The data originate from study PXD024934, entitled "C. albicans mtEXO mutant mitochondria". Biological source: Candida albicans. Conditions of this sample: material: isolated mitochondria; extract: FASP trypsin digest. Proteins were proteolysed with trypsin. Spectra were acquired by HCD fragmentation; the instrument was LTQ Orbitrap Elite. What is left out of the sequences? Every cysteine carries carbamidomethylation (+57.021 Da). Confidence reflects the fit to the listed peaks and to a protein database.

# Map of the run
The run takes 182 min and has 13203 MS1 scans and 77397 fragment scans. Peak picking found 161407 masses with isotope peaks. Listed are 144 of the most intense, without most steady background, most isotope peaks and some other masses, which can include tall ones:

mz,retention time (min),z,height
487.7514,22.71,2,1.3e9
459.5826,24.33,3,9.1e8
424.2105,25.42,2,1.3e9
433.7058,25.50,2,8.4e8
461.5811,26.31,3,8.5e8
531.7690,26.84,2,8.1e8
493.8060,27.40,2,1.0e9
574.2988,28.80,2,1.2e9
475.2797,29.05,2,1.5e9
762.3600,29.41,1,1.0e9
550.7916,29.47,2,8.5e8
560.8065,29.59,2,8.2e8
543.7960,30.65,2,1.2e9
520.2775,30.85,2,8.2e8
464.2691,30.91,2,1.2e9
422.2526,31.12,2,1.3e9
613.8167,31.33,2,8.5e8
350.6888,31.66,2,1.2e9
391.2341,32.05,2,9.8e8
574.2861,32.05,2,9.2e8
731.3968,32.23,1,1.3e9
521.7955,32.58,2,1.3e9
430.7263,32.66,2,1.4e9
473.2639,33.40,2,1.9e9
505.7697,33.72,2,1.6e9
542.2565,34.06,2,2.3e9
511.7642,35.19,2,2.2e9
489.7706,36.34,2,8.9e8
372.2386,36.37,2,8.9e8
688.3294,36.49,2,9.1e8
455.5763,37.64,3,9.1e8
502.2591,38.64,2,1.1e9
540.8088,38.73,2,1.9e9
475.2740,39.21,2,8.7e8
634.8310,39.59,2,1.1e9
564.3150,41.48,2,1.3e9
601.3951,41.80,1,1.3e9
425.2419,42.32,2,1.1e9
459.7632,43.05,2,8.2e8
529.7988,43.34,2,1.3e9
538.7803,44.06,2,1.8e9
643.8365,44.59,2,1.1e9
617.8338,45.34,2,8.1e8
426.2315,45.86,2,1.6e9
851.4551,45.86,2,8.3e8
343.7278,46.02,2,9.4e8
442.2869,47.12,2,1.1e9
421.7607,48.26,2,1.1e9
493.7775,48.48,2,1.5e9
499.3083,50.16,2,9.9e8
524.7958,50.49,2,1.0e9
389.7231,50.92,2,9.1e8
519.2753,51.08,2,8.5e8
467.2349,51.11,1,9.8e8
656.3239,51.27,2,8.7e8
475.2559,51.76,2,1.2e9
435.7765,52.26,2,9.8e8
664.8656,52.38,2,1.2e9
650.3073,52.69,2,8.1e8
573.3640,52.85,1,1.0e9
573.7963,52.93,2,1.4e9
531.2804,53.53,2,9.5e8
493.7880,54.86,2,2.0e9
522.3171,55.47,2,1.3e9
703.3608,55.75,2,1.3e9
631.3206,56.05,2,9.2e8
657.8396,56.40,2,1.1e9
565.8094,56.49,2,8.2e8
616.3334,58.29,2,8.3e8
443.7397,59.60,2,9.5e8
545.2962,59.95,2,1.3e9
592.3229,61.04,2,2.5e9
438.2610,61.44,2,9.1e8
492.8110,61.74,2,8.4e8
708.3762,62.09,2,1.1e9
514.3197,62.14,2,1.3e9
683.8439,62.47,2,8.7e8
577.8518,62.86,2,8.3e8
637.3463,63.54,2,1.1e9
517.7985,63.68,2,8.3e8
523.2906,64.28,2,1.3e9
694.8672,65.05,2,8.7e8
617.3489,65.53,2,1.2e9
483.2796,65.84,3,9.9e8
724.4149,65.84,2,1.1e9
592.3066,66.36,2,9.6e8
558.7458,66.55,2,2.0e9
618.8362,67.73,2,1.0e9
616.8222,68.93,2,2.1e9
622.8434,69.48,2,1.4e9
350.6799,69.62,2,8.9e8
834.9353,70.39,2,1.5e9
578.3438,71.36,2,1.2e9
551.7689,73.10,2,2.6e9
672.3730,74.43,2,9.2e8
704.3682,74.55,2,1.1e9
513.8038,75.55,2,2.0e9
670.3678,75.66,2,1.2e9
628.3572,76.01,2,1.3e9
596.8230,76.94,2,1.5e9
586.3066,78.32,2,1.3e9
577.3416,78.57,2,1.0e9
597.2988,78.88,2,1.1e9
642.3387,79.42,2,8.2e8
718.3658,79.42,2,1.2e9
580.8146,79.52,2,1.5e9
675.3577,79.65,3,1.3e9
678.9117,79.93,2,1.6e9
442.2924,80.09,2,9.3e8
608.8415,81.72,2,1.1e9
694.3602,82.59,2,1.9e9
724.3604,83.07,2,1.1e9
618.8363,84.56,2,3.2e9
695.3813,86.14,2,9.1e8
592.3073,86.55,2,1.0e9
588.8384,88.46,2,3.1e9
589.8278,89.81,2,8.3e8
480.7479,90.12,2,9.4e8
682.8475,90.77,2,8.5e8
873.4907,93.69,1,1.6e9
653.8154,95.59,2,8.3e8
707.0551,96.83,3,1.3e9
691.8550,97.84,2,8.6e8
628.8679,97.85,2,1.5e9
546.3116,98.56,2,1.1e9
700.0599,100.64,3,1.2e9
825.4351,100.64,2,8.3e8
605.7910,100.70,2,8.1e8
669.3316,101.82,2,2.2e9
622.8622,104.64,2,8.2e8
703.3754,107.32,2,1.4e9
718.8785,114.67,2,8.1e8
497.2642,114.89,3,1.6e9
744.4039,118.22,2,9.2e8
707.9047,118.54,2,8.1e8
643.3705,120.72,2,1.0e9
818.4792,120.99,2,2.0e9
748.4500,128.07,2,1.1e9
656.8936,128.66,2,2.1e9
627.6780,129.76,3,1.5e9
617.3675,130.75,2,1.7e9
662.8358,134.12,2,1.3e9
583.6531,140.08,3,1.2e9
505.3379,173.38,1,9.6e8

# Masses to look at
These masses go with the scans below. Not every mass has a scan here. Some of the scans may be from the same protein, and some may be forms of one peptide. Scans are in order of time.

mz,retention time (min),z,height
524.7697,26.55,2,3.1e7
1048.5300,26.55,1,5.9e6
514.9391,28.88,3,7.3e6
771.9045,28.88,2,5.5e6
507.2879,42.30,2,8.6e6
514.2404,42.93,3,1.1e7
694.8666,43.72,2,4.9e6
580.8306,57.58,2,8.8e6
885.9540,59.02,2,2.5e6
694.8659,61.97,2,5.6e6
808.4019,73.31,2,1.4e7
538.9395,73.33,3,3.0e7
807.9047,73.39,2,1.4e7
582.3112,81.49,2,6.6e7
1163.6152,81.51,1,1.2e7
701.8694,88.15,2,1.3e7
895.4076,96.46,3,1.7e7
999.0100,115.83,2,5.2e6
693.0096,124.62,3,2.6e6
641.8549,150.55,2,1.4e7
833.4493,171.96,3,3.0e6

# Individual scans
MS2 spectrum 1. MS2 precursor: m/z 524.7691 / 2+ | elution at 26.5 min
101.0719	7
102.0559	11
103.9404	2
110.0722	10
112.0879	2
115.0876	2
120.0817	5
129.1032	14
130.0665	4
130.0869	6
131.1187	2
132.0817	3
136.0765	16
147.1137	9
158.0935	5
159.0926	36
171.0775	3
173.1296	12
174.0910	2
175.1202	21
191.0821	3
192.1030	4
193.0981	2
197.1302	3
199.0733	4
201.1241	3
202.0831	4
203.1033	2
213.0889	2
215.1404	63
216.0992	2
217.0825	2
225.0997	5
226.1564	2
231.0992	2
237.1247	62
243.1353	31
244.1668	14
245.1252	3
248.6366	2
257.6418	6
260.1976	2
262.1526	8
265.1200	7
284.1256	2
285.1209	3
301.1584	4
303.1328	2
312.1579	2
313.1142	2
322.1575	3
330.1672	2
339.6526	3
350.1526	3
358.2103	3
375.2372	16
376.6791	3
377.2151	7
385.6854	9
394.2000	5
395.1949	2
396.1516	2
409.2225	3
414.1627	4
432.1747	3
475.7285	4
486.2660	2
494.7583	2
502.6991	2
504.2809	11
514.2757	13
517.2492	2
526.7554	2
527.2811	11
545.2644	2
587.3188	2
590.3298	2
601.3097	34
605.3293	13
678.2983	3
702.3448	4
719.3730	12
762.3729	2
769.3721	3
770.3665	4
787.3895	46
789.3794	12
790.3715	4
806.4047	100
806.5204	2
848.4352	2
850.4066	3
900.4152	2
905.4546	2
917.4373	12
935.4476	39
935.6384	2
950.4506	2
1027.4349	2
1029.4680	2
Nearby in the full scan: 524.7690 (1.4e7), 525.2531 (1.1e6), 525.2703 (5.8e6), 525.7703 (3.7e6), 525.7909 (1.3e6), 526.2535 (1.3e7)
Peak identities: {"y1": 175.1202, "y2": 262.1526, "y3": 375.2372, "y4": 504.2809, "y5": 605.3293, "y6": 719.3730, "y7": 806.4047, "y8": 935.4476, "b2": 243.1353, "b3": 330.1672, "b5": 545.2644, "b7": 787.3895, "y1-NH3": 158.0935, "y2-NH3": 245.1252, "y3-NH3": 358.2103, "y4-H2O": 486.2660, "y5-H2O": 587.3188, "y6-NH3": 702.3448, "y7-NH3": 789.3794, "y7-NH3++": 395.1949, "y8-H2O": 917.4373, "b3-H2O": 312.1579, "b7-H2O": 769.3721, "b7-NH3": 770.3665, "a2": 215.1404, "int(LS-CO)": 173.1296, "int(ES-H2O)": 199.0733, "int(LS)": 201.1241, "int(SN)": 202.0831, "int(TE-CO)": 203.1033, "int(TE-H2O)": 213.0889, "int(NT)": 216.0992, "int(ES)": 217.0825, "int(TE)": 231.0992, "int(SNT-H2O)": 285.1209, "int(SNT)": 303.1328, "int(ESNT)": 432.1747, "E immonium": 102.0559, "R-NH3 immonium": 112.0879}
Ranking:
1. IESNTELSR, confident, 99%
Protein: Major facilitator superfamily multidrug transporter FLU1 (FLU1, G1UB37)

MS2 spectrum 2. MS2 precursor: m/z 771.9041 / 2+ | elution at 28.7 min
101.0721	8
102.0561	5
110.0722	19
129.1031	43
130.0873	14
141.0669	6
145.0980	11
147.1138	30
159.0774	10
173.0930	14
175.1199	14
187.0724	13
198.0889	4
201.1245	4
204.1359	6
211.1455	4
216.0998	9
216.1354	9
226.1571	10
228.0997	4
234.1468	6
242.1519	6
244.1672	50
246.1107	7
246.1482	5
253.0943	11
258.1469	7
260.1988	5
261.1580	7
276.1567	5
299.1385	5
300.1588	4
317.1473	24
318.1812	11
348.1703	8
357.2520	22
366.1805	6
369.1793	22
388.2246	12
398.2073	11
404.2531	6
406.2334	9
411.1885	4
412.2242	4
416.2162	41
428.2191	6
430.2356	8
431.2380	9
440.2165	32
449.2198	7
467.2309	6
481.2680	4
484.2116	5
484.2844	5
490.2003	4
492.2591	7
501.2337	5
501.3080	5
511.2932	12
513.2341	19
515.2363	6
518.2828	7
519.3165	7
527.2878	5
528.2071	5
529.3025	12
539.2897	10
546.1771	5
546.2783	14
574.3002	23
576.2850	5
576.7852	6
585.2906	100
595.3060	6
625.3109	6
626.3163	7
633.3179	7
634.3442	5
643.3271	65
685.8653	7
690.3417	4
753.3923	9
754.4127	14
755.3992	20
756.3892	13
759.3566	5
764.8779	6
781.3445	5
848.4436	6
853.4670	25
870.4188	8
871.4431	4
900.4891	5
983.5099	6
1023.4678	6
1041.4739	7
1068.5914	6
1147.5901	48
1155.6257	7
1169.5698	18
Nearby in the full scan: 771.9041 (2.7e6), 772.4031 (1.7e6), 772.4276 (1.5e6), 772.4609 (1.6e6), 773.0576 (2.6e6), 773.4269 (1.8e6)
Peak identities: {"y1": 147.1138, "y2": 204.1359, "y3": 261.1580, "y4": 318.1812, "y5": 449.2198, "y6": 546.2783, "y7": 643.3271, "y9": 853.4670, "y11": 1068.5914, "y12": 1155.6257, "y14++": 685.8653, "b2": 173.0930, "b7": 690.3417, "b9": 900.4891, "y1-H2O": 129.1031, "y1-NH3": 130.0873, "b11-NH3++": 539.2897, "b13-NH3++": 633.3179, "a2": 145.0980, "Q immonium": 101.0721}
Ranking:
1. TASQSSKPLPPMGGGK, confident, 99%
Protein: Major facilitator superfamily multidrug transporter FLU1 (FLU1, G1UB37)

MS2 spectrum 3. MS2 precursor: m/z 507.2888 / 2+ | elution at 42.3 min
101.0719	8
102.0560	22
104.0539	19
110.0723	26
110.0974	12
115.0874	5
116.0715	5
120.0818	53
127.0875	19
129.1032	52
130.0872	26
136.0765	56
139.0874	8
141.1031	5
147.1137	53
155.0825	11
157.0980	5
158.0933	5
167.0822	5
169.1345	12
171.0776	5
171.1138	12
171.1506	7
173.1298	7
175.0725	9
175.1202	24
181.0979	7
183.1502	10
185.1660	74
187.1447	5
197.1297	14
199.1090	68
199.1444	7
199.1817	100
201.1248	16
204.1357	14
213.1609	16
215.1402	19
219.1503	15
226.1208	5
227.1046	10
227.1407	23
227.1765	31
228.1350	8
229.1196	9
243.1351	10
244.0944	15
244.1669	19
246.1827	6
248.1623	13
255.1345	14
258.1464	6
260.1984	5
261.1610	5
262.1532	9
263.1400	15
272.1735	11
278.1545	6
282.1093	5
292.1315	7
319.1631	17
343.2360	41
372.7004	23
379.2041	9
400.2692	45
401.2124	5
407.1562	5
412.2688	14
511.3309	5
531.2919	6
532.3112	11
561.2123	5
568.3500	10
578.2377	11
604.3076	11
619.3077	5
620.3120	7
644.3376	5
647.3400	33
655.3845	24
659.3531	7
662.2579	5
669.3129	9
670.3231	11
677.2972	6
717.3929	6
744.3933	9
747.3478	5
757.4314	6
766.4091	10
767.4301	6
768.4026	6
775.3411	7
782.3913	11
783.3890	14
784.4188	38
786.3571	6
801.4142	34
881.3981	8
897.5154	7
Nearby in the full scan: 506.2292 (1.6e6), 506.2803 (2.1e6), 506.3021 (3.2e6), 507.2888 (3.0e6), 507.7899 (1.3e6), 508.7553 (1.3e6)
Peak identities: {"y1": 147.1137, "y2": 260.1984, "y5": 532.3112, "y6": 647.3400, "y7": 744.3933, "y7++": 372.7004, "y8": 801.4142, "y8++": 401.2124, "b2": 213.1609, "y1-H2O": 129.1032, "y1-NH3": 130.0872, "y3-H2O": 343.2360, "y5-NH3++": 258.1464, "a2": 185.1660}
Ranking:
1. LVGPN[+0.9840]GNTLK, confident, 98%
Protein: KRR1 small subunit processome component (KRR1, Q59W63)

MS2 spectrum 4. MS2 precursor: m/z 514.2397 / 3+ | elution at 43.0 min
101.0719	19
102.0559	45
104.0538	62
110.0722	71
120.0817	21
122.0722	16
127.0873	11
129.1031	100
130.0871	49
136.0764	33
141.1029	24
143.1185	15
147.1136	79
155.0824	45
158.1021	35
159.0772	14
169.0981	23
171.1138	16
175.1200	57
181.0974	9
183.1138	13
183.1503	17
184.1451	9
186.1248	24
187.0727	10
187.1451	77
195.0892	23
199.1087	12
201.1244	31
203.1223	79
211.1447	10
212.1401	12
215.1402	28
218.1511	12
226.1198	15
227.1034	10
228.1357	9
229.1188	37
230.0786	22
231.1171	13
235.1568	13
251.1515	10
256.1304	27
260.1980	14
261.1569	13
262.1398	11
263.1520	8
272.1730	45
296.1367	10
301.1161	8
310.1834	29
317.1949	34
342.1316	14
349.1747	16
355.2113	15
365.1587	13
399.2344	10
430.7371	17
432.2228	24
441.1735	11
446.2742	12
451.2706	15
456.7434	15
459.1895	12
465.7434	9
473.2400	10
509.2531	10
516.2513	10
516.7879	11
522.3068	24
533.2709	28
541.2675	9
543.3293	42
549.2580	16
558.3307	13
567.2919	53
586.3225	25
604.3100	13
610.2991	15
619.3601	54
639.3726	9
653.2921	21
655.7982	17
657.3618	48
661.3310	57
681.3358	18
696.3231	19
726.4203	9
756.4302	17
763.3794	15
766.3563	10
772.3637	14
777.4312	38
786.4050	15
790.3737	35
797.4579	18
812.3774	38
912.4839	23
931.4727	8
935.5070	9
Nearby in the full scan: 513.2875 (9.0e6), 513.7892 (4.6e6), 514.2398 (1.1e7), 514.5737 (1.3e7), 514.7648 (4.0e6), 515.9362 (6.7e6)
Peak identities: nothing assigned
Ranking: not identified

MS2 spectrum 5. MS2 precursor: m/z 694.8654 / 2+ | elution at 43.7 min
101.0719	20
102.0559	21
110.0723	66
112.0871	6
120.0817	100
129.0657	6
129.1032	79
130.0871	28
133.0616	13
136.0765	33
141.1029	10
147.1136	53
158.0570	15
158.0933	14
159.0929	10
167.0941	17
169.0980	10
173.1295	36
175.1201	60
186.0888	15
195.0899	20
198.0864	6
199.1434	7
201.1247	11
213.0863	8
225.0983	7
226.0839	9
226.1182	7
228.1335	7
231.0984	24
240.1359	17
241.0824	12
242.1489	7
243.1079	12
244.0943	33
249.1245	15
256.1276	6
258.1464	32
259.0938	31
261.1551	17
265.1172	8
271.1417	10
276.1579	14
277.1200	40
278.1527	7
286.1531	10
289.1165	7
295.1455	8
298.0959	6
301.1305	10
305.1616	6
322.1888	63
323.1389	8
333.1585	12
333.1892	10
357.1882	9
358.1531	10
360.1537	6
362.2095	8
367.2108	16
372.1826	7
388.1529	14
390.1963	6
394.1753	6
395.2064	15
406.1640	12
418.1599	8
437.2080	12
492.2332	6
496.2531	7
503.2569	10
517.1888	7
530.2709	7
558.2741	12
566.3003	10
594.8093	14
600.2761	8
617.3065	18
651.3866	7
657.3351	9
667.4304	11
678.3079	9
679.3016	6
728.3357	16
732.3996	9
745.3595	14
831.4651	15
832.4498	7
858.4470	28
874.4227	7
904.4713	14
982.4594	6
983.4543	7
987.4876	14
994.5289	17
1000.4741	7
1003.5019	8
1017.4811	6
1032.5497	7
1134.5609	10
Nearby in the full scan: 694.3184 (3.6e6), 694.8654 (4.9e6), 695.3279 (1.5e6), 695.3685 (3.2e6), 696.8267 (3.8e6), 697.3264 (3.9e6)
Peak identities: {"y1": 147.1136, "y2": 276.1579, "y6": 732.3996, "y7": 831.4651, "y8": 994.5289, "y9++": 566.3003, "y10++": 594.8093, "b2": 201.1247, "b3": 258.1464, "b4": 395.2064, "b5": 558.2741, "b6": 657.3351, "y1-H2O": 129.1032, "y1-NH3": 130.0871, "b3-H2O": 240.1359, "b9-NH3": 983.4543, "b9-NH3++": 492.2332, "a2": 173.1295, "a4": 367.2108, "int(GHY)": 358.1531, "Q immonium": 101.0719, "E immonium": 102.0559, "H immonium": 110.0723, "Y immonium": 136.0765}
Ranking:
1. SIGHYVNQTIEK, confident, 99%
Protein: F-box domain-containing protein (CAALFM_C704240CA, A0A1D8PRJ8)

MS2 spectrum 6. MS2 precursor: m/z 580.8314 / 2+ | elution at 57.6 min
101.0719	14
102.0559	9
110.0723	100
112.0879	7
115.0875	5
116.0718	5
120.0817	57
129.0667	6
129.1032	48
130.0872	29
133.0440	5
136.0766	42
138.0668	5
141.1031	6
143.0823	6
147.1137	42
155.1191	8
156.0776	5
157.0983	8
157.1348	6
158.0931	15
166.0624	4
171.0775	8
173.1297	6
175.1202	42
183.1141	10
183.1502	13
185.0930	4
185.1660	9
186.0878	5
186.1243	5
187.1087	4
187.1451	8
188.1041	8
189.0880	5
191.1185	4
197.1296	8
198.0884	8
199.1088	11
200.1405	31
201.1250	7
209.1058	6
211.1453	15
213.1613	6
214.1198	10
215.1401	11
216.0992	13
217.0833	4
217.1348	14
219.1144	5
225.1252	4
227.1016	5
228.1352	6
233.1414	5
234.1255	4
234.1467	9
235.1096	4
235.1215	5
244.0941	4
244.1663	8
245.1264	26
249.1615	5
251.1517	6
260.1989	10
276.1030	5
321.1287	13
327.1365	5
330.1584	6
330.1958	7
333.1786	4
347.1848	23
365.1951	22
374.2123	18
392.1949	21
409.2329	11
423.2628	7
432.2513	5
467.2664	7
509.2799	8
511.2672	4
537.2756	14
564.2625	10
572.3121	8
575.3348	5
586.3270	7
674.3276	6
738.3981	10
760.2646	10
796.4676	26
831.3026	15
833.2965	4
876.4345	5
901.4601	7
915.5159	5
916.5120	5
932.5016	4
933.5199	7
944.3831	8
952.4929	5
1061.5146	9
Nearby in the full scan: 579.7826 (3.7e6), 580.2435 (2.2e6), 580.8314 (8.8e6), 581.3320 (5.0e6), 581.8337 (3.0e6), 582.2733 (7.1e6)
Peak identities: {"y1": 147.1137, "y2": 260.1989, "y3": 423.2628, "y4": 586.3270, "y6": 796.4676, "y7": 933.5199, "y7++": 467.2664, "b2": 228.1352, "b3": 365.1951, "b5": 575.3348, "b6": 738.3981, "b7": 901.4601, "y1-H2O": 129.1032, "y1-NH3": 130.0872, "b3-H2O": 347.1848, "a2": 200.1405, "p-NH3++": 572.3121, "int(PIY)": 374.2123, "int(HPIY)": 511.2672, "int(PIYY)": 537.2756, "H immonium": 110.0723, "Y immonium": 136.0766}
Ranking:
1. NIHPIYYIK, confident, 99%
Protein: KRR1 small subunit processome component (KRR1, Q59W63)

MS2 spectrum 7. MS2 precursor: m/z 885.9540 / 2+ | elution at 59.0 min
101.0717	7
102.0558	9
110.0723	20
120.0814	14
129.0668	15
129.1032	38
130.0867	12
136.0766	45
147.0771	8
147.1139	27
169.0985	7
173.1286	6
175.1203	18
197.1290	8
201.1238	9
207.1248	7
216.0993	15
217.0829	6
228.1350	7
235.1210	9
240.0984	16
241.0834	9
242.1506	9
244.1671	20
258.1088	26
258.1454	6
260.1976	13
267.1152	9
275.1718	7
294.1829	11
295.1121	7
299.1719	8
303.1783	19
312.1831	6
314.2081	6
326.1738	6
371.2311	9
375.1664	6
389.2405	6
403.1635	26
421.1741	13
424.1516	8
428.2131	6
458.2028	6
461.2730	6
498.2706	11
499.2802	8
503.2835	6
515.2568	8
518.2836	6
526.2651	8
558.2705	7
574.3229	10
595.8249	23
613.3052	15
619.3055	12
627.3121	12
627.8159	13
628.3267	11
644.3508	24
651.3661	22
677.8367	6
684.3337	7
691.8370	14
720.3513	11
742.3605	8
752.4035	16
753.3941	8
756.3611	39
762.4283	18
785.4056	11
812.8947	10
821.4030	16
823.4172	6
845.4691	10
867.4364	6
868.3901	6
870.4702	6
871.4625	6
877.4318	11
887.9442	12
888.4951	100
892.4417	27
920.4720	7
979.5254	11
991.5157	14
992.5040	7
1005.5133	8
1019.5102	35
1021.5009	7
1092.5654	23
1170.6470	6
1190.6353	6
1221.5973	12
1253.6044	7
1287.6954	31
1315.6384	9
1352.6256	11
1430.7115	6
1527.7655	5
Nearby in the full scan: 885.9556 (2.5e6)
Peak identities: {"y1": 147.1139, "y2": 260.1976, "y3": 389.2405, "y4": 518.2836, "y6": 752.4035, "y7": 823.4172, "b7": 785.4056, "b9": 1019.5102, "b11": 1253.6044, "b11++": 627.3121, "b12++": 691.8370, "b13++": 756.3611, "b14++": 812.8947, "y1-H2O": 129.1032, "y1-NH3": 130.0867, "y3-H2O": 371.2311, "y12-NH3++": 720.3513, "a9": 991.5157, "p-NH3++": 877.4318, "E immonium": 102.0558, "H immonium": 110.0723, "Y immonium": 136.0766, "b11++ isotope": 627.8159}
Ranking:
1. RTGNWGIYAPHEELK, confident, 99%
Protein: Major facilitator superfamily multidrug transporter FLU1 (FLU1, G1UB37)

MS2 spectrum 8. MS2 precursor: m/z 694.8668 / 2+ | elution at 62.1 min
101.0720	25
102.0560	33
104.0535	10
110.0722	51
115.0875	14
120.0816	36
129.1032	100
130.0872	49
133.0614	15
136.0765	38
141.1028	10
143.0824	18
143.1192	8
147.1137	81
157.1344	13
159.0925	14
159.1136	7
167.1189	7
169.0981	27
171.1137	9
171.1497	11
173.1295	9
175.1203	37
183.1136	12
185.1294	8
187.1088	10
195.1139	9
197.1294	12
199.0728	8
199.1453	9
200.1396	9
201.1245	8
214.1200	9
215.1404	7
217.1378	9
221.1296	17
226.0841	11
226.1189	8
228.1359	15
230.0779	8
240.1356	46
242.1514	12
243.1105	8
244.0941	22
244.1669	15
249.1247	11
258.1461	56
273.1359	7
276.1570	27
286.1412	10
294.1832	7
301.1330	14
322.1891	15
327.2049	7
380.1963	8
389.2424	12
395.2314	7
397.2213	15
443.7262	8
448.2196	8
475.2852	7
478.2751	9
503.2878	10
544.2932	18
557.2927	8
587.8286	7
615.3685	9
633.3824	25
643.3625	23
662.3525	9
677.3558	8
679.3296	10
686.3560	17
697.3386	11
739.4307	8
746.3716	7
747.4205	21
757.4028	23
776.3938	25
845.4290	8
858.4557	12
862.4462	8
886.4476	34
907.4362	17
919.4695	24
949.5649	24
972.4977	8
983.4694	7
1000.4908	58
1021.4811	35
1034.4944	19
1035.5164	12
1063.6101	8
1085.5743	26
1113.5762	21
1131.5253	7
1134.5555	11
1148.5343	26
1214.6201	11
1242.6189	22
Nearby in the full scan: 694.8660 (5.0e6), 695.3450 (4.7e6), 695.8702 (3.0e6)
The same precursor as scan 5, but 18 min later. Recurring here: that scan's b2, b3, y1 and y2.
Peak identities: {"y1": 147.1137, "y2": 276.1570, "y3": 389.2424, "b2": 201.1245, "b3": 258.1461, "b9": 1000.4908, "b10": 1113.5762, "b10++": 557.2927, "b11": 1242.6189, "y1-H2O": 129.1032, "y1-NH3": 130.0872, "b2-H2O": 183.1136, "b3-H2O": 240.1356, "b9-NH3": 983.4694, "a2": 173.1295, "a9": 972.4977, "a10": 1085.5743, "a11": 1214.6201, "p-NH3++": 686.3560, "Q immonium": 101.0720, "E immonium": 102.0560, "H immonium": 110.0722, "Y immonium": 136.0765}
Ranking:
1. SIGHYVNQTIEK, fairly confident, 90%
Protein: F-box domain-containing protein (CAALFM_C704240CA, A0A1D8PRJ8)

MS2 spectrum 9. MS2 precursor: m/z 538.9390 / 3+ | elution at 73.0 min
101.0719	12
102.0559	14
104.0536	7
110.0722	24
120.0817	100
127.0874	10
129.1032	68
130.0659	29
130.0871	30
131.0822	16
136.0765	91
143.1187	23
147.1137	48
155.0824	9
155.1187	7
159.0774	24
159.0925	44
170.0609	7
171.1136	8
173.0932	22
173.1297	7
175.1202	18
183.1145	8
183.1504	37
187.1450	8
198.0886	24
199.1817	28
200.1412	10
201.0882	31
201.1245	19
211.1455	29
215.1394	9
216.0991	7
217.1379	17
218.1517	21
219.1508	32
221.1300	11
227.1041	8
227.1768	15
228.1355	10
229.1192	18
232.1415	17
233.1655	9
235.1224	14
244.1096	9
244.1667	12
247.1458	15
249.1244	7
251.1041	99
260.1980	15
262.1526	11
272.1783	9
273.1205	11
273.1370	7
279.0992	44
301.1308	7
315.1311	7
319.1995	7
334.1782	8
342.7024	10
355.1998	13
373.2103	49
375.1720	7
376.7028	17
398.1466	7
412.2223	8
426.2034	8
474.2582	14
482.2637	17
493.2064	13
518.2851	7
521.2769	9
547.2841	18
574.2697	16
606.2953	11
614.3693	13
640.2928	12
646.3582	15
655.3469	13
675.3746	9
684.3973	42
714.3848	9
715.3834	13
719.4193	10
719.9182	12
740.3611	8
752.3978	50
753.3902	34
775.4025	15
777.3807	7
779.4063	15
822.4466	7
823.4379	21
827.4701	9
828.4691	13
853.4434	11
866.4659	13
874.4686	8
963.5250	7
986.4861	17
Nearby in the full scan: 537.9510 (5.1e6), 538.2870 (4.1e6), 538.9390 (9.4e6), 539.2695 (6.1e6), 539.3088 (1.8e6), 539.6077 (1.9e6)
Relative to scan 7, the neutral mass is about 156.10 Da lighter. Recurring here: that scan's y1, y2, y4 and y6.
Peak identities: {"y1": 147.1137, "y2": 260.1980, "y4": 518.2851, "y5": 655.3469, "y6": 752.3978, "y6++": 376.7028, "y7": 823.4379, "y7++": 412.2223, "b2": 159.0774, "b3": 273.1205, "y1-H2O": 129.1032, "y1-NH3": 130.0871, "a2": 131.0822, "int(GIY)": 334.1782, "int(PHEE)": 493.2064, "int(PHEEL)": 606.2953, "E immonium": 102.0559, "H immonium": 110.0722, "Y immonium": 136.0765, "W immonium": 159.0925}
Ranking:
1. TGNWGIYAPHEELK, confident, 99%
Protein: Major facilitator superfamily multidrug transporter FLU1 (FLU1, G1UB37)

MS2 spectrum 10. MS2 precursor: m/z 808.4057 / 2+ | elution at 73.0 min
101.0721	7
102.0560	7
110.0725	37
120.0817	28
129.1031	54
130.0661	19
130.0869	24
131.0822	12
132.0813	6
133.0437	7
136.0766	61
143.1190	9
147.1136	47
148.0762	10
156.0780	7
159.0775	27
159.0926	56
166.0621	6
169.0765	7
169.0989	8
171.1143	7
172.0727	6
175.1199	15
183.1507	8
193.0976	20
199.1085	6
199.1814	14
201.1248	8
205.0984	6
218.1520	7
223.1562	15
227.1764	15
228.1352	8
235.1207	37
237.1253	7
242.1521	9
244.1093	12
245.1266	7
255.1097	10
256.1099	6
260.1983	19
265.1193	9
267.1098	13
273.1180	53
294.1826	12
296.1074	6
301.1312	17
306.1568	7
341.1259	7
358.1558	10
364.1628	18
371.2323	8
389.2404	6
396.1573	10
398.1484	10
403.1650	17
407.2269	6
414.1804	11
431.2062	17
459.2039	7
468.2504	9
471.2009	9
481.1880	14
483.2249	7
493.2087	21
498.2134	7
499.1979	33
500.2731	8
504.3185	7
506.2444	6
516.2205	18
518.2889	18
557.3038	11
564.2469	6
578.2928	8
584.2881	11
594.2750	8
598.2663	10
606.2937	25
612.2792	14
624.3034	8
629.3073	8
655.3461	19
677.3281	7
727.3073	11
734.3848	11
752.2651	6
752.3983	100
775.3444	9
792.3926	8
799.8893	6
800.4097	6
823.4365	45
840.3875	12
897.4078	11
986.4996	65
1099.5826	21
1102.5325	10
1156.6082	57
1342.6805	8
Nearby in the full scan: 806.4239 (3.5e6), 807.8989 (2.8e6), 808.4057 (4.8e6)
Peak identities: {"y1": 147.1136, "y2": 260.1983, "y3": 389.2404, "y4": 518.2889, "y5": 655.3461, "y6": 752.3983, "y7": 823.4365, "y8": 986.4996, "y9": 1099.5826, "y10": 1156.6082, "y11": 1342.6805, "b2": 159.0775, "b3": 273.1180, "b4": 459.2039, "b5": 516.2205, "b6": 629.3073, "y1-H2O": 129.1031, "y1-NH3": 130.0869, "y3-H2O": 371.2323, "y4-H2O": 500.2731, "y6-H2O": 734.3848, "b3-H2O": 255.1097, "b5-H2O": 498.2134, "b5-NH3": 499.1979, "b6-NH3": 612.2792, "b7-NH3": 775.3444, "a2": 131.0822, "a3": 245.1266, "a4": 431.2062, "int(GI-CO)": 143.1190, "int(AP)": 169.0989, "int(GI)": 171.1143, "int(GN)": 172.0727, "int(PH)": 235.1207, "int(WG)": 244.1093, "int(HE)": 267.1098, "int(NW)": 301.1312, "int(APH)": 306.1568, "int(GNW)": 358.1558, "int(PHE)": 364.1628, "int(PHEE)": 493.2087, "int(PHEEL)": 606.2937, "E immonium": 102.0560, "H immonium": 110.0725, "Y immonium": 136.0766, "W immonium": 159.0926}
Ranking:
1. TGNWGIYAPHEELK selected as M+1, confident, 99%
Protein: Major facilitator superfamily multidrug transporter FLU1 (FLU1, G1UB37)

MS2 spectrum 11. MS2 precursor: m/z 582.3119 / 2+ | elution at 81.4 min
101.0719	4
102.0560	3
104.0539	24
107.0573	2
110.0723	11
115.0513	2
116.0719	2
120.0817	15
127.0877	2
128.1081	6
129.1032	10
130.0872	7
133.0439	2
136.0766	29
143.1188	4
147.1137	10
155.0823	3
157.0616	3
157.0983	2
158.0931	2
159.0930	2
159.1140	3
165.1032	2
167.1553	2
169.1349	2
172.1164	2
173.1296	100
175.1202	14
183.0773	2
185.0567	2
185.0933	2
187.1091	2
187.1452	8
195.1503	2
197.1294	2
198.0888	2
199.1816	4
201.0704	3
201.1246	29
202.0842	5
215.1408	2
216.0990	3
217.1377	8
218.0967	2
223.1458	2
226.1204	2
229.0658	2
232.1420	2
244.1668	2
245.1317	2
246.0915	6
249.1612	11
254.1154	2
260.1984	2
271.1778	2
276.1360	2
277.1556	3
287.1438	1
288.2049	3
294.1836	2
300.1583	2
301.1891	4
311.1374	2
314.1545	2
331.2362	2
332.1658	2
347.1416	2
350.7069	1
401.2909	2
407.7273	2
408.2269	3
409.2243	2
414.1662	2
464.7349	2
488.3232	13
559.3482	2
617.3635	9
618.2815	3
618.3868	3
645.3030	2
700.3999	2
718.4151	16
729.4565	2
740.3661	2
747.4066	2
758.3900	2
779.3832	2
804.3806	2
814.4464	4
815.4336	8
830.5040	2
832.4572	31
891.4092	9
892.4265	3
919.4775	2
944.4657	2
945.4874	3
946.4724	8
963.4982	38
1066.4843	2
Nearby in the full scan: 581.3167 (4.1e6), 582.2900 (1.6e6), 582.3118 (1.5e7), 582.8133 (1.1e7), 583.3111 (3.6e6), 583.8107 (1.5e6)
Peak identities: {"y1": 175.1202, "y2": 288.2049, "y3": 401.2909, "y4": 488.3232, "y5": 617.3635, "y6": 718.4151, "y7": 832.4572, "y8": 963.4982, "b2": 201.1246, "b3": 332.1658, "y1-NH3": 158.0931, "y2-NH3": 271.1778, "y6-H2O": 700.3999, "y6-H2O++": 350.7069, "y7-H2O": 814.4464, "y7-NH3": 815.4336, "y7-H2O++": 407.7273, "y8-H2O": 945.4874, "y8-NH3": 946.4724, "b3-H2O": 314.1545, "a2": 173.1296, "int(NT-H2O)": 198.0888, "int(NT)": 216.0990, "int(IM-CO)": 217.1377, "int(MN-CO)": 218.0967, "int(IM)": 245.1317, "int(MN)": 246.0915, "int(MNT)": 347.1416, "E immonium": 102.0560, "M immonium": 104.0539}
Ranking:
1. SIMNTESLLR, confident, 99%
Protein: Major facilitator superfamily multidrug transporter FLU1 (FLU1, G1UB37)
Probably co-isolated: SNETGILDAIK/2 at m/z 580.82, with y1 147.1137, b2 202.0842, y2 260.1984, y3 331.2362, y5 559.3482, y7 729.4565, y8 830.5040

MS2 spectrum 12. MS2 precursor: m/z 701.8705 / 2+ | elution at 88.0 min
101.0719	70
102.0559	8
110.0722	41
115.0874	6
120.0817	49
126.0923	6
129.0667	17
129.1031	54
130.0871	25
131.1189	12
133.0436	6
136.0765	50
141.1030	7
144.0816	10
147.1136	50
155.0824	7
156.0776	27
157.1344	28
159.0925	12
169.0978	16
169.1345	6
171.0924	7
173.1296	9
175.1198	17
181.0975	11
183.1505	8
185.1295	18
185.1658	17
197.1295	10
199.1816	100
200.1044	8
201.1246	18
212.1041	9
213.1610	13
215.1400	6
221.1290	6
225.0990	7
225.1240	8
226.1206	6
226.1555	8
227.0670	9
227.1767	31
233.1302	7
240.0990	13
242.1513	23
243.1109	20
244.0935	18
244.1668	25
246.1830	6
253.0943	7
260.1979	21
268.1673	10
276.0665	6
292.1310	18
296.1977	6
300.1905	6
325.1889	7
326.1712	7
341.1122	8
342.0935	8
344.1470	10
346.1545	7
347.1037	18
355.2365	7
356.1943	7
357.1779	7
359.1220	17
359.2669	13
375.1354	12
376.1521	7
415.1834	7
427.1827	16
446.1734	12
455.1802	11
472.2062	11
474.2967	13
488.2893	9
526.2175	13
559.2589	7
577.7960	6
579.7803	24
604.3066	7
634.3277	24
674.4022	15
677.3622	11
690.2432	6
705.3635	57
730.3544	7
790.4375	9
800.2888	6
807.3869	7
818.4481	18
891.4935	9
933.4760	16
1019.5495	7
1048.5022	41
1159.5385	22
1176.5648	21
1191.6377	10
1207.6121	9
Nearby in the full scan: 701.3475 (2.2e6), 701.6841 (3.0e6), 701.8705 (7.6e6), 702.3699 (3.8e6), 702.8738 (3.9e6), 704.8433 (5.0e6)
Peak identities: {"y1": 147.1136, "y2": 260.1979, "y3": 359.2669, "y4": 474.2967, "y5": 634.3277, "y6": 705.3635, "y7": 818.4481, "y8": 933.4760, "y9": 1048.5022, "y10": 1176.5648, "b2": 227.1767, "b3": 355.2365, "y1-H2O": 129.1031, "y1-NH3": 130.0871, "y10-NH3": 1159.5385, "y10-H2O++": 579.7803, "a2": 199.1816, "int(DDI)": 344.1470, "int(ACD)": 347.1037, "int(LQD)": 357.1779, "int(QDD)": 359.1220, "int(CDV)": 375.1354, "int(DDIA)": 415.1834, "int(ACDV)": 446.1734, "int(LQDD)": 472.2062, "Q immonium": 101.0719, "C(cam) immonium": 133.0436}
Ranking:
1. ILQDDIACDVIK, confident, 99%
Protein: KRR1 small subunit processome component (KRR1, Q59W63)

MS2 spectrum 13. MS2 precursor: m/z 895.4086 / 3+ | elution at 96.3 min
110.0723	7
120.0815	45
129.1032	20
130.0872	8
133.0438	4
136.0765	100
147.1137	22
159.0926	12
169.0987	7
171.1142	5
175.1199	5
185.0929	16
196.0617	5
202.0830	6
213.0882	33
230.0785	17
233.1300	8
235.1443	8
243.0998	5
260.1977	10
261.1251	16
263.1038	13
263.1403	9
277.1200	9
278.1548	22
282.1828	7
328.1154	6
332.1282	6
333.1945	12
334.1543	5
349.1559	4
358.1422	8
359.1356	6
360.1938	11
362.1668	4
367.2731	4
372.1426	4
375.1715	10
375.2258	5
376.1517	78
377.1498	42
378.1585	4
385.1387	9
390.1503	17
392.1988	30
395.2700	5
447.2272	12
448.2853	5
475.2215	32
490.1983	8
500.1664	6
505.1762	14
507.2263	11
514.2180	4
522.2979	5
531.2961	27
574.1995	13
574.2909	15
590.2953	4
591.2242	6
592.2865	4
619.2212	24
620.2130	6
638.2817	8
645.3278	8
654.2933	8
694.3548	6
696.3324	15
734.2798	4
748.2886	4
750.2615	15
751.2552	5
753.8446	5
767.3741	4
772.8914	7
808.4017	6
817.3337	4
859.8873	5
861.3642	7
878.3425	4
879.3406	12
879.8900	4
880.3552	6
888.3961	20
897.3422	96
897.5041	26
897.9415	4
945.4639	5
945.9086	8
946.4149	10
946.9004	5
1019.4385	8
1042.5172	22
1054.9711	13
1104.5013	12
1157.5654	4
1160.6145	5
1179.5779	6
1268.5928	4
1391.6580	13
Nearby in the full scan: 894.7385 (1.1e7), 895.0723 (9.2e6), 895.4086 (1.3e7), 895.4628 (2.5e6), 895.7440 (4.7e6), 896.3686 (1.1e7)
Peak identities: {"y1": 147.1137, "y2": 333.1945, "y4": 531.2961, "y5": 694.3548, "y6": 808.4017, "y7": 945.4639, "y8": 1042.5172, "y9": 1179.5779, "y9++": 590.2953, "y11": 1391.6580, "y11++": 696.3324, "y12++": 753.8446, "y14++": 859.8873, "y15++": 888.3961, "y16++": 945.9086, "y17++": 1019.4385, "y18++": 1054.9711, "y19++": 1104.5013, "b2": 213.0882, "b3": 376.1517, "b4": 475.2215, "b5": 574.2909, "b6": 645.3278, "y1-H2O": 129.1032, "y1-NH3": 130.0872, "y15-NH3++": 879.8900, "b3-H2O": 358.1422, "a2": 185.0929, "a4": 447.2272, "int(VA)": 171.1142, "int(PY-CO)": 233.1300, "int(YV-CO)": 235.1443, "int(PY)": 261.1251, "int(FD)": 263.1038, "int(YV)": 263.1403, "int(PDD)": 328.1154, "int(PYV)": 360.1938, "int(NYP)": 375.1715, "int(DGPD)": 385.1387, "H immonium": 110.0723, "F immonium": 120.0815, "Y immonium": 136.0765, "W immonium": 159.0926, "y16++ isotope": 946.4149}
Ranking:
1. DPYVVAFDGPDDPDHPHNYPTWK selected as M+2, confident, 99%
Protein: Major facilitator superfamily multidrug transporter FLU1 (FLU1, G1UB37)

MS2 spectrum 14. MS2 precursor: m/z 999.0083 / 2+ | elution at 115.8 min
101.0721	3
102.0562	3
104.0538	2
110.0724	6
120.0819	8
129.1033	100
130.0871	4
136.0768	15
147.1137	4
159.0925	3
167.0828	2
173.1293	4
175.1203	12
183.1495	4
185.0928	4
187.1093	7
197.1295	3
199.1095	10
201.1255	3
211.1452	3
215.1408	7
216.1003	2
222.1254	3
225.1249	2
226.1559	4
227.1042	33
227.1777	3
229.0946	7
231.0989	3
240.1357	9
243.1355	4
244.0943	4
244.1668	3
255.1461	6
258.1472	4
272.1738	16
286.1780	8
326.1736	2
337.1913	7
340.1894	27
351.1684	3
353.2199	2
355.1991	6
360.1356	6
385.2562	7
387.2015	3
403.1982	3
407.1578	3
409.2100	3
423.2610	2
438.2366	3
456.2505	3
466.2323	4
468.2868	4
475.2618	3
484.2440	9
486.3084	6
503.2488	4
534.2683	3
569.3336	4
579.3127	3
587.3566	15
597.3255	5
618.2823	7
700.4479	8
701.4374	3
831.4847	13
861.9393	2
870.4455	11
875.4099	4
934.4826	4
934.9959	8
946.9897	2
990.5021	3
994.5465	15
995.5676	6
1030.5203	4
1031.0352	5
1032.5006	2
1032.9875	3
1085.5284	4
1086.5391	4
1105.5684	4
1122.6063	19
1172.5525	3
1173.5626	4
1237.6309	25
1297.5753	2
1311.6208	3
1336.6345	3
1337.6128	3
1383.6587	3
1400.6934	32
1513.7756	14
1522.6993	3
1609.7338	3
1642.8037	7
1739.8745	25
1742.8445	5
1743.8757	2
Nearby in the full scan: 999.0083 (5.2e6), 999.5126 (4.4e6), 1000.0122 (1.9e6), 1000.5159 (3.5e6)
Peak identities: {"y1": 175.1203, "y2": 272.1738, "y3": 385.2562, "y4": 486.3084, "y5": 587.3566, "y6": 700.4479, "y7": 831.4847, "y8": 994.5465, "y9": 1122.6063, "y10": 1237.6309, "y11": 1400.6934, "y12": 1513.7756, "y13": 1642.8037, "y14": 1739.8745, "y14++": 870.4455, "y15++": 934.4826, "b2": 258.1472, "b3": 355.1991, "b4": 484.2440, "b5": 597.3255, "b7": 875.4099, "b10": 1297.5753, "y2-NH3": 255.1461, "y4-H2O": 468.2868, "y5-H2O": 569.3336, "y9-NH3": 1105.5684, "y11-NH3": 1383.6587, "y14-NH3++": 861.9393, "b2-H2O": 240.1357, "b3-H2O": 337.1913, "b4-H2O": 466.2323, "b5-H2O": 579.3127, "a1": 102.0562, "a4": 456.2505, "p-NH3++": 990.5021, "int(LP-CO)": 183.1495, "int(IT-H2O)": 197.1295, "int(PE-CO)": 199.1095, "int(LP)": 211.1452, "int(IT)": 215.1408, "int(DQ-CO)": 216.1003, "int(EL-H2O)": 225.1249, "int(KP)": 226.1559, "int(PE)": 227.1042, "int(EL)": 243.1355, "int(DQ)": 244.0943, "int(PEL)": 340.1894, "int(YDQ)": 407.1578, "int(PELYD)": 618.2823, "Q immonium": 101.0721, "M immonium": 104.0538, "Y immonium": 136.0768}
Ranking:
1. [+42.0106]-SKPELYDQYMITTLPR, confident, 98%
Protein: Utp8p (UTP8, A0A1D8PIX3)

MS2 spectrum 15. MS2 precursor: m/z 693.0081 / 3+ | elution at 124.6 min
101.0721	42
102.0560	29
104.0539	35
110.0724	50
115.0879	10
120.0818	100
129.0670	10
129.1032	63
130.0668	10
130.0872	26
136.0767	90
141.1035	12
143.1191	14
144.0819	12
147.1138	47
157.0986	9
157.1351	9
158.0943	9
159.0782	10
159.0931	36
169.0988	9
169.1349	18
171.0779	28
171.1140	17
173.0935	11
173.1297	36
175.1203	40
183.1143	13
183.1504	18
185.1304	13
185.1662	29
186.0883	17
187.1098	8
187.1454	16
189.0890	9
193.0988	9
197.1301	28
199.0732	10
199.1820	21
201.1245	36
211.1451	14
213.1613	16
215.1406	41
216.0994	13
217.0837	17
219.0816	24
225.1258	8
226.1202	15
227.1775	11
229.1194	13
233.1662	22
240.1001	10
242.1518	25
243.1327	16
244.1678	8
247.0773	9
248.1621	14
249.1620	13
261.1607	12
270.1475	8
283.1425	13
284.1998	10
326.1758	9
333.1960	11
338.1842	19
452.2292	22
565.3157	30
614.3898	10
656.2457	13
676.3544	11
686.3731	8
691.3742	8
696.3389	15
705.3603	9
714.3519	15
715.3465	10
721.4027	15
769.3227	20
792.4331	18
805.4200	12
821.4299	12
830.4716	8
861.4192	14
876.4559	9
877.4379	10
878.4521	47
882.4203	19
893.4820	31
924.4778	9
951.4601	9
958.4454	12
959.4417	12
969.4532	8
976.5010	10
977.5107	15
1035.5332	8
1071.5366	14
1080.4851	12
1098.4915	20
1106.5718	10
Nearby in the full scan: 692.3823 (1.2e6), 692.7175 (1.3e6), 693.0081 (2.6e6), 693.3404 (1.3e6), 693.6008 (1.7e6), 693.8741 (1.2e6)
Peak identities: {"y1": 175.1203, "y2": 338.1842, "y3": 452.2292, "y4": 565.3157, "y6": 821.4299, "y7": 878.4521, "y8": 977.5107, "y9": 1106.5718, "b2": 247.0773, "b6": 656.2457, "b7": 769.3227, "b8": 882.4203, "b9": 969.4532, "b10": 1098.4915, "y1-NH3": 158.0943, "y5-NH3": 676.3544, "y7-NH3": 861.4192, "b10-H2O": 1080.4851, "a2": 219.0816, "Q immonium": 101.0721, "E immonium": 102.0560, "M immonium": 104.0539, "H immonium": 110.0724, "Y immonium": 136.0767}
Ranking:
1. DMNASHLLSEVGQQLNYR selected as M+2, confident, 99%
Protein: F-box domain-containing protein (CAALFM_C704240CA, A0A1D8PRJ8)

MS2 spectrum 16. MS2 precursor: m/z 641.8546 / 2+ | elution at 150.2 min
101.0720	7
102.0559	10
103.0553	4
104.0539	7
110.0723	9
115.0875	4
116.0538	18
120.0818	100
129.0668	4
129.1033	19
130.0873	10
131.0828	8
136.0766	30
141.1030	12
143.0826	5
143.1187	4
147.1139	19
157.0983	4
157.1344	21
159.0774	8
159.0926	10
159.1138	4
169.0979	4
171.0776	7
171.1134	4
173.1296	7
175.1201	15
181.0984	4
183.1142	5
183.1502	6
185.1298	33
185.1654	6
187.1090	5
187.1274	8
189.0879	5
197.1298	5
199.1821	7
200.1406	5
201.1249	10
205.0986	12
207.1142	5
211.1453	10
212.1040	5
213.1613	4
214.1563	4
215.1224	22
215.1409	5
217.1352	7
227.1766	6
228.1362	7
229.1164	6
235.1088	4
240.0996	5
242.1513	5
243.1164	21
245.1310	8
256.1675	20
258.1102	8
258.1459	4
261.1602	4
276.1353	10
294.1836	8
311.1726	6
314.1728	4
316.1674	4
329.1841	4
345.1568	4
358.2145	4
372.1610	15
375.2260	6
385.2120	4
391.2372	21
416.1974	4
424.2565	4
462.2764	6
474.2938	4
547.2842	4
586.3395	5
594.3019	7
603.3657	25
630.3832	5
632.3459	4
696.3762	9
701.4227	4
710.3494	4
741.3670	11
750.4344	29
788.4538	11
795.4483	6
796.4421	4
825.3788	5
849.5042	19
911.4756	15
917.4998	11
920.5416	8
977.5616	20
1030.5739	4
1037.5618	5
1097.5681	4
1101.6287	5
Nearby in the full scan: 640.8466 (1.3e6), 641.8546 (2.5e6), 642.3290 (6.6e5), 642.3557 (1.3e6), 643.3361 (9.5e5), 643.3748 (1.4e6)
Peak identities: {"y1": 175.1201, "y5": 603.3657, "y6": 750.4344, "y7": 849.5042, "y8": 920.5416, "y9": 977.5616, "b2": 159.0774, "b10": 1037.5618, "y5-NH3": 586.3395, "b4-H2O": 345.1568, "b5-H2O": 416.1974, "a2": 131.0828, "int(GAV)": 228.1362, "int(AFG)": 276.1353, "int(FPL)": 358.2145, "F immonium": 120.0818}
Ranking:
1. SAFGAVFPLFAR, confident, 99%
Protein: Major facilitator superfamily multidrug transporter FLU1 (FLU1, G1UB37)

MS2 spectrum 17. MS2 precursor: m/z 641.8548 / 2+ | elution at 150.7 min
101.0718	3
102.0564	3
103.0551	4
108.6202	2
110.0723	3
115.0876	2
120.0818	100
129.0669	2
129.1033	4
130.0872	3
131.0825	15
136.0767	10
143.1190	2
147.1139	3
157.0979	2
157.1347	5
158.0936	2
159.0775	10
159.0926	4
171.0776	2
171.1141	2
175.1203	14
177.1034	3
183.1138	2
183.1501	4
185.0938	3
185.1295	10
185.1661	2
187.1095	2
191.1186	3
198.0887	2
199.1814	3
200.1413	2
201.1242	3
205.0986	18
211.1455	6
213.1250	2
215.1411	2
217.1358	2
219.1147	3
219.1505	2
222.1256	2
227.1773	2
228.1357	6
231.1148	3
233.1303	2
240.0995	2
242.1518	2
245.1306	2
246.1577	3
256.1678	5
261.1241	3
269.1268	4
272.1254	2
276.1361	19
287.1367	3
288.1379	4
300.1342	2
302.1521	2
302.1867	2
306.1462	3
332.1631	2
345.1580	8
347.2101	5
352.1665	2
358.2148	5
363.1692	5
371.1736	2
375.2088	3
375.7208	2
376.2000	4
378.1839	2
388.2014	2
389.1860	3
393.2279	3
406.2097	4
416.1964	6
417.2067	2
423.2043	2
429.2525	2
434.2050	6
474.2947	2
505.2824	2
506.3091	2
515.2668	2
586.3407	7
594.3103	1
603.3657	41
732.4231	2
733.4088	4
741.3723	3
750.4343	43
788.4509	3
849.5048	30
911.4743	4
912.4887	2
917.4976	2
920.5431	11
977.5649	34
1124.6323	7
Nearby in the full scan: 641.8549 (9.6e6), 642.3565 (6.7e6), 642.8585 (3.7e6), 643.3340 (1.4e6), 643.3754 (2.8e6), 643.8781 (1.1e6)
Same precursor as scan 16. Shared peaks include scan 16's b2, y1, y5, y6, y7, y8 and y9.
Peak identities: {"y1": 175.1203, "y2": 246.1577, "y3": 393.2279, "y4": 506.3091, "y5": 603.3657, "y6": 750.4343, "y6++": 375.7208, "y7": 849.5048, "y8": 920.5431, "y9": 977.5649, "y10": 1124.6323, "b2": 159.0775, "b3": 306.1462, "b4": 363.1692, "b5": 434.2050, "y1-NH3": 158.0936, "y3-NH3": 376.2000, "y5-NH3": 586.3407, "y6-NH3": 733.4088, "b3-H2O": 288.1379, "b4-H2O": 345.1580, "b5-H2O": 416.1964, "b6-H2O": 515.2668, "a2": 131.0825, "a5": 406.2097, "int(GA-CO)": 101.0718, "int(GA)": 129.0669, "int(AV-CO)": 143.1190, "int(AV)": 171.1141, "int(FG-CO)": 177.1034, "int(PL-CO)": 183.1501, "int(AF-CO)": 191.1186, "int(FG)": 205.0986, "int(PL)": 211.1455, "int(FP-CO)": 217.1358, "int(AF)": 219.1147, "int(GAV)": 228.1357, "int(FP)": 245.1306, "int(AFG)": 276.1361, "int(FPL)": 358.2148, "int(PLFA)": 429.2525, "int(FPLF)": 505.2824, "F immonium": 120.0818}
Ranking:
1. SAFGAVFPLFAR, confident, 99%
Protein: Major facilitator superfamily multidrug transporter FLU1 (FLU1, G1UB37)

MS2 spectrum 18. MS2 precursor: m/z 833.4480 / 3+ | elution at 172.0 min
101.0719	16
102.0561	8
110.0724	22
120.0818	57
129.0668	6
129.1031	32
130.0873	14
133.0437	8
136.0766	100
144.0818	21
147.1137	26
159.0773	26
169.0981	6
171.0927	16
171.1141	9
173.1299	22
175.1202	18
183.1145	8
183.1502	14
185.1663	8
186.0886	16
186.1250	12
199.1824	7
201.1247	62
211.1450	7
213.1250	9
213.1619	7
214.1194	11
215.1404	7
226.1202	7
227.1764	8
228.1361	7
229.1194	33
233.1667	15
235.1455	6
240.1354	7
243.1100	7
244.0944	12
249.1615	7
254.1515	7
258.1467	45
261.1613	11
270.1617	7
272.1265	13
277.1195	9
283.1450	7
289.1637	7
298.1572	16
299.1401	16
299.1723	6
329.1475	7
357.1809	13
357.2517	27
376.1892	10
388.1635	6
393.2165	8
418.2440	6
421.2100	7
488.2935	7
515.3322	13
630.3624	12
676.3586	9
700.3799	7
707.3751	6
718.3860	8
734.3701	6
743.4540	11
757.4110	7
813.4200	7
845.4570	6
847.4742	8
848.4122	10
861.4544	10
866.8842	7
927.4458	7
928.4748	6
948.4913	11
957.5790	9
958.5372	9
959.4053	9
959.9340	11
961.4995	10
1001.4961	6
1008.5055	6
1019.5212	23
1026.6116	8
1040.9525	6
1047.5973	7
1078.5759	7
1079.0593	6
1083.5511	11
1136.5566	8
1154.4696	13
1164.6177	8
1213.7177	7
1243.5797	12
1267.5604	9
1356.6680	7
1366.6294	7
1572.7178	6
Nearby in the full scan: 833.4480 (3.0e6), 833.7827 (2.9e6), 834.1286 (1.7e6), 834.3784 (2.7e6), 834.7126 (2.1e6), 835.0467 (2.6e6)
Peak identities: {"y1": 175.1202, "y2": 289.1637, "y4": 515.3322, "y5": 630.3624, "y6": 743.4540, "y8": 957.5790, "y18++": 1078.5759, "b2": 229.1194, "a2": 201.1247, "Q immonium": 101.0719, "E immonium": 102.0561}
Ranking:
1. DLLDQLVNEENKETLLDLINR selected as M+1, fairly confident, 85%
2. none of these, doubtful, 15%
Protein: Utp8p (UTP8, A0A1D8PIX3)

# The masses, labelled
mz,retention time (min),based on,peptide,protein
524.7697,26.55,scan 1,IESNTELSR,FLU1
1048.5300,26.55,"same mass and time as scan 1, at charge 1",IESNTELSR,FLU1
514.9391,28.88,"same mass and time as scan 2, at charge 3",TASQSSKPLPPMGGGK,FLU1
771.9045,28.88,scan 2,TASQSSKPLPPMGGGK,FLU1
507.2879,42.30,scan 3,LVGPN[+0.9840]GNTLK,KRR1
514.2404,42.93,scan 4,unassigned,-
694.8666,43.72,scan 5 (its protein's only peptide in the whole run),SIGHYVNQTIEK,F-box domain-containing protein (A0A1D8PRJ8) (rests on one peptide)
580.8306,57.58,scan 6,NIHPIYYIK,KRR1
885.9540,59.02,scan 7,RTGNWGIYAPHEELK,FLU1
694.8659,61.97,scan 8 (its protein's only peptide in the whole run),SIGHYVNQTIEK,F-box domain-containing protein (A0A1D8PRJ8) (rests on one peptide)
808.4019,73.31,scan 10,TGNWGIYAPHEELK selected as M+1,FLU1
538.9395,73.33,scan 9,TGNWGIYAPHEELK,FLU1
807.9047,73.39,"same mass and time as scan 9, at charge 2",TGNWGIYAPHEELK,FLU1
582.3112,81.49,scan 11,SIMNTESLLR,FLU1
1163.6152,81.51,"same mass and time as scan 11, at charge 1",SIMNTESLLR,FLU1
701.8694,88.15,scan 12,ILQDDIACDVIK,KRR1
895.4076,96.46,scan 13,DPYVVAFDGPDDPDHPHNYPTWK selected as M+2,FLU1
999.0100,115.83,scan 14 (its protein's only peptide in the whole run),[+42.0106]-SKPELYDQYMITTLPR,UTP8 (rests on one peptide)
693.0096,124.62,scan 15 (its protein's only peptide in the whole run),DMNASHLLSEVGQQLNYR selected as M+2,F-box domain-containing protein (A0A1D8PRJ8) (rests on one peptide)
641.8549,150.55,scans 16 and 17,SAFGAVFPLFAR,FLU1
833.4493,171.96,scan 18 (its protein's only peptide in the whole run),DLLDQLVNEENKETLLDLINR selected as M+1,UTP8 (rests on one peptide)

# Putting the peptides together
- Scans 1, 2, 7, 9, 10, 11, 13, 16 and 17: 7 peptides of Major facilitator superfamily multidrug transporter FLU1 (FLU1, G1UB37). These scans cover residues 93-101, 106-131, 141-163, 362-376 and 552-563 of its 610 residues.
- Scans 3, 6 and 12: 3 peptides of KRR1 small subunit processome component (KRR1, Q59W63). These scans cover residues 116-127, 145-154 and 193-201 of its 358 residues.
- Scans 5, 8 and 15: 2 peptides of F-box domain-containing protein (CAALFM_C704240CA, A0A1D8PRJ8). These scans cover residues 425-442 and 514-525 of its 582 residues.
- Scans 14 and 18: 2 peptides of Utp8p (UTP8, A0A1D8PIX3). These scans cover residues 2-17 and 532-552 of its 696 residues.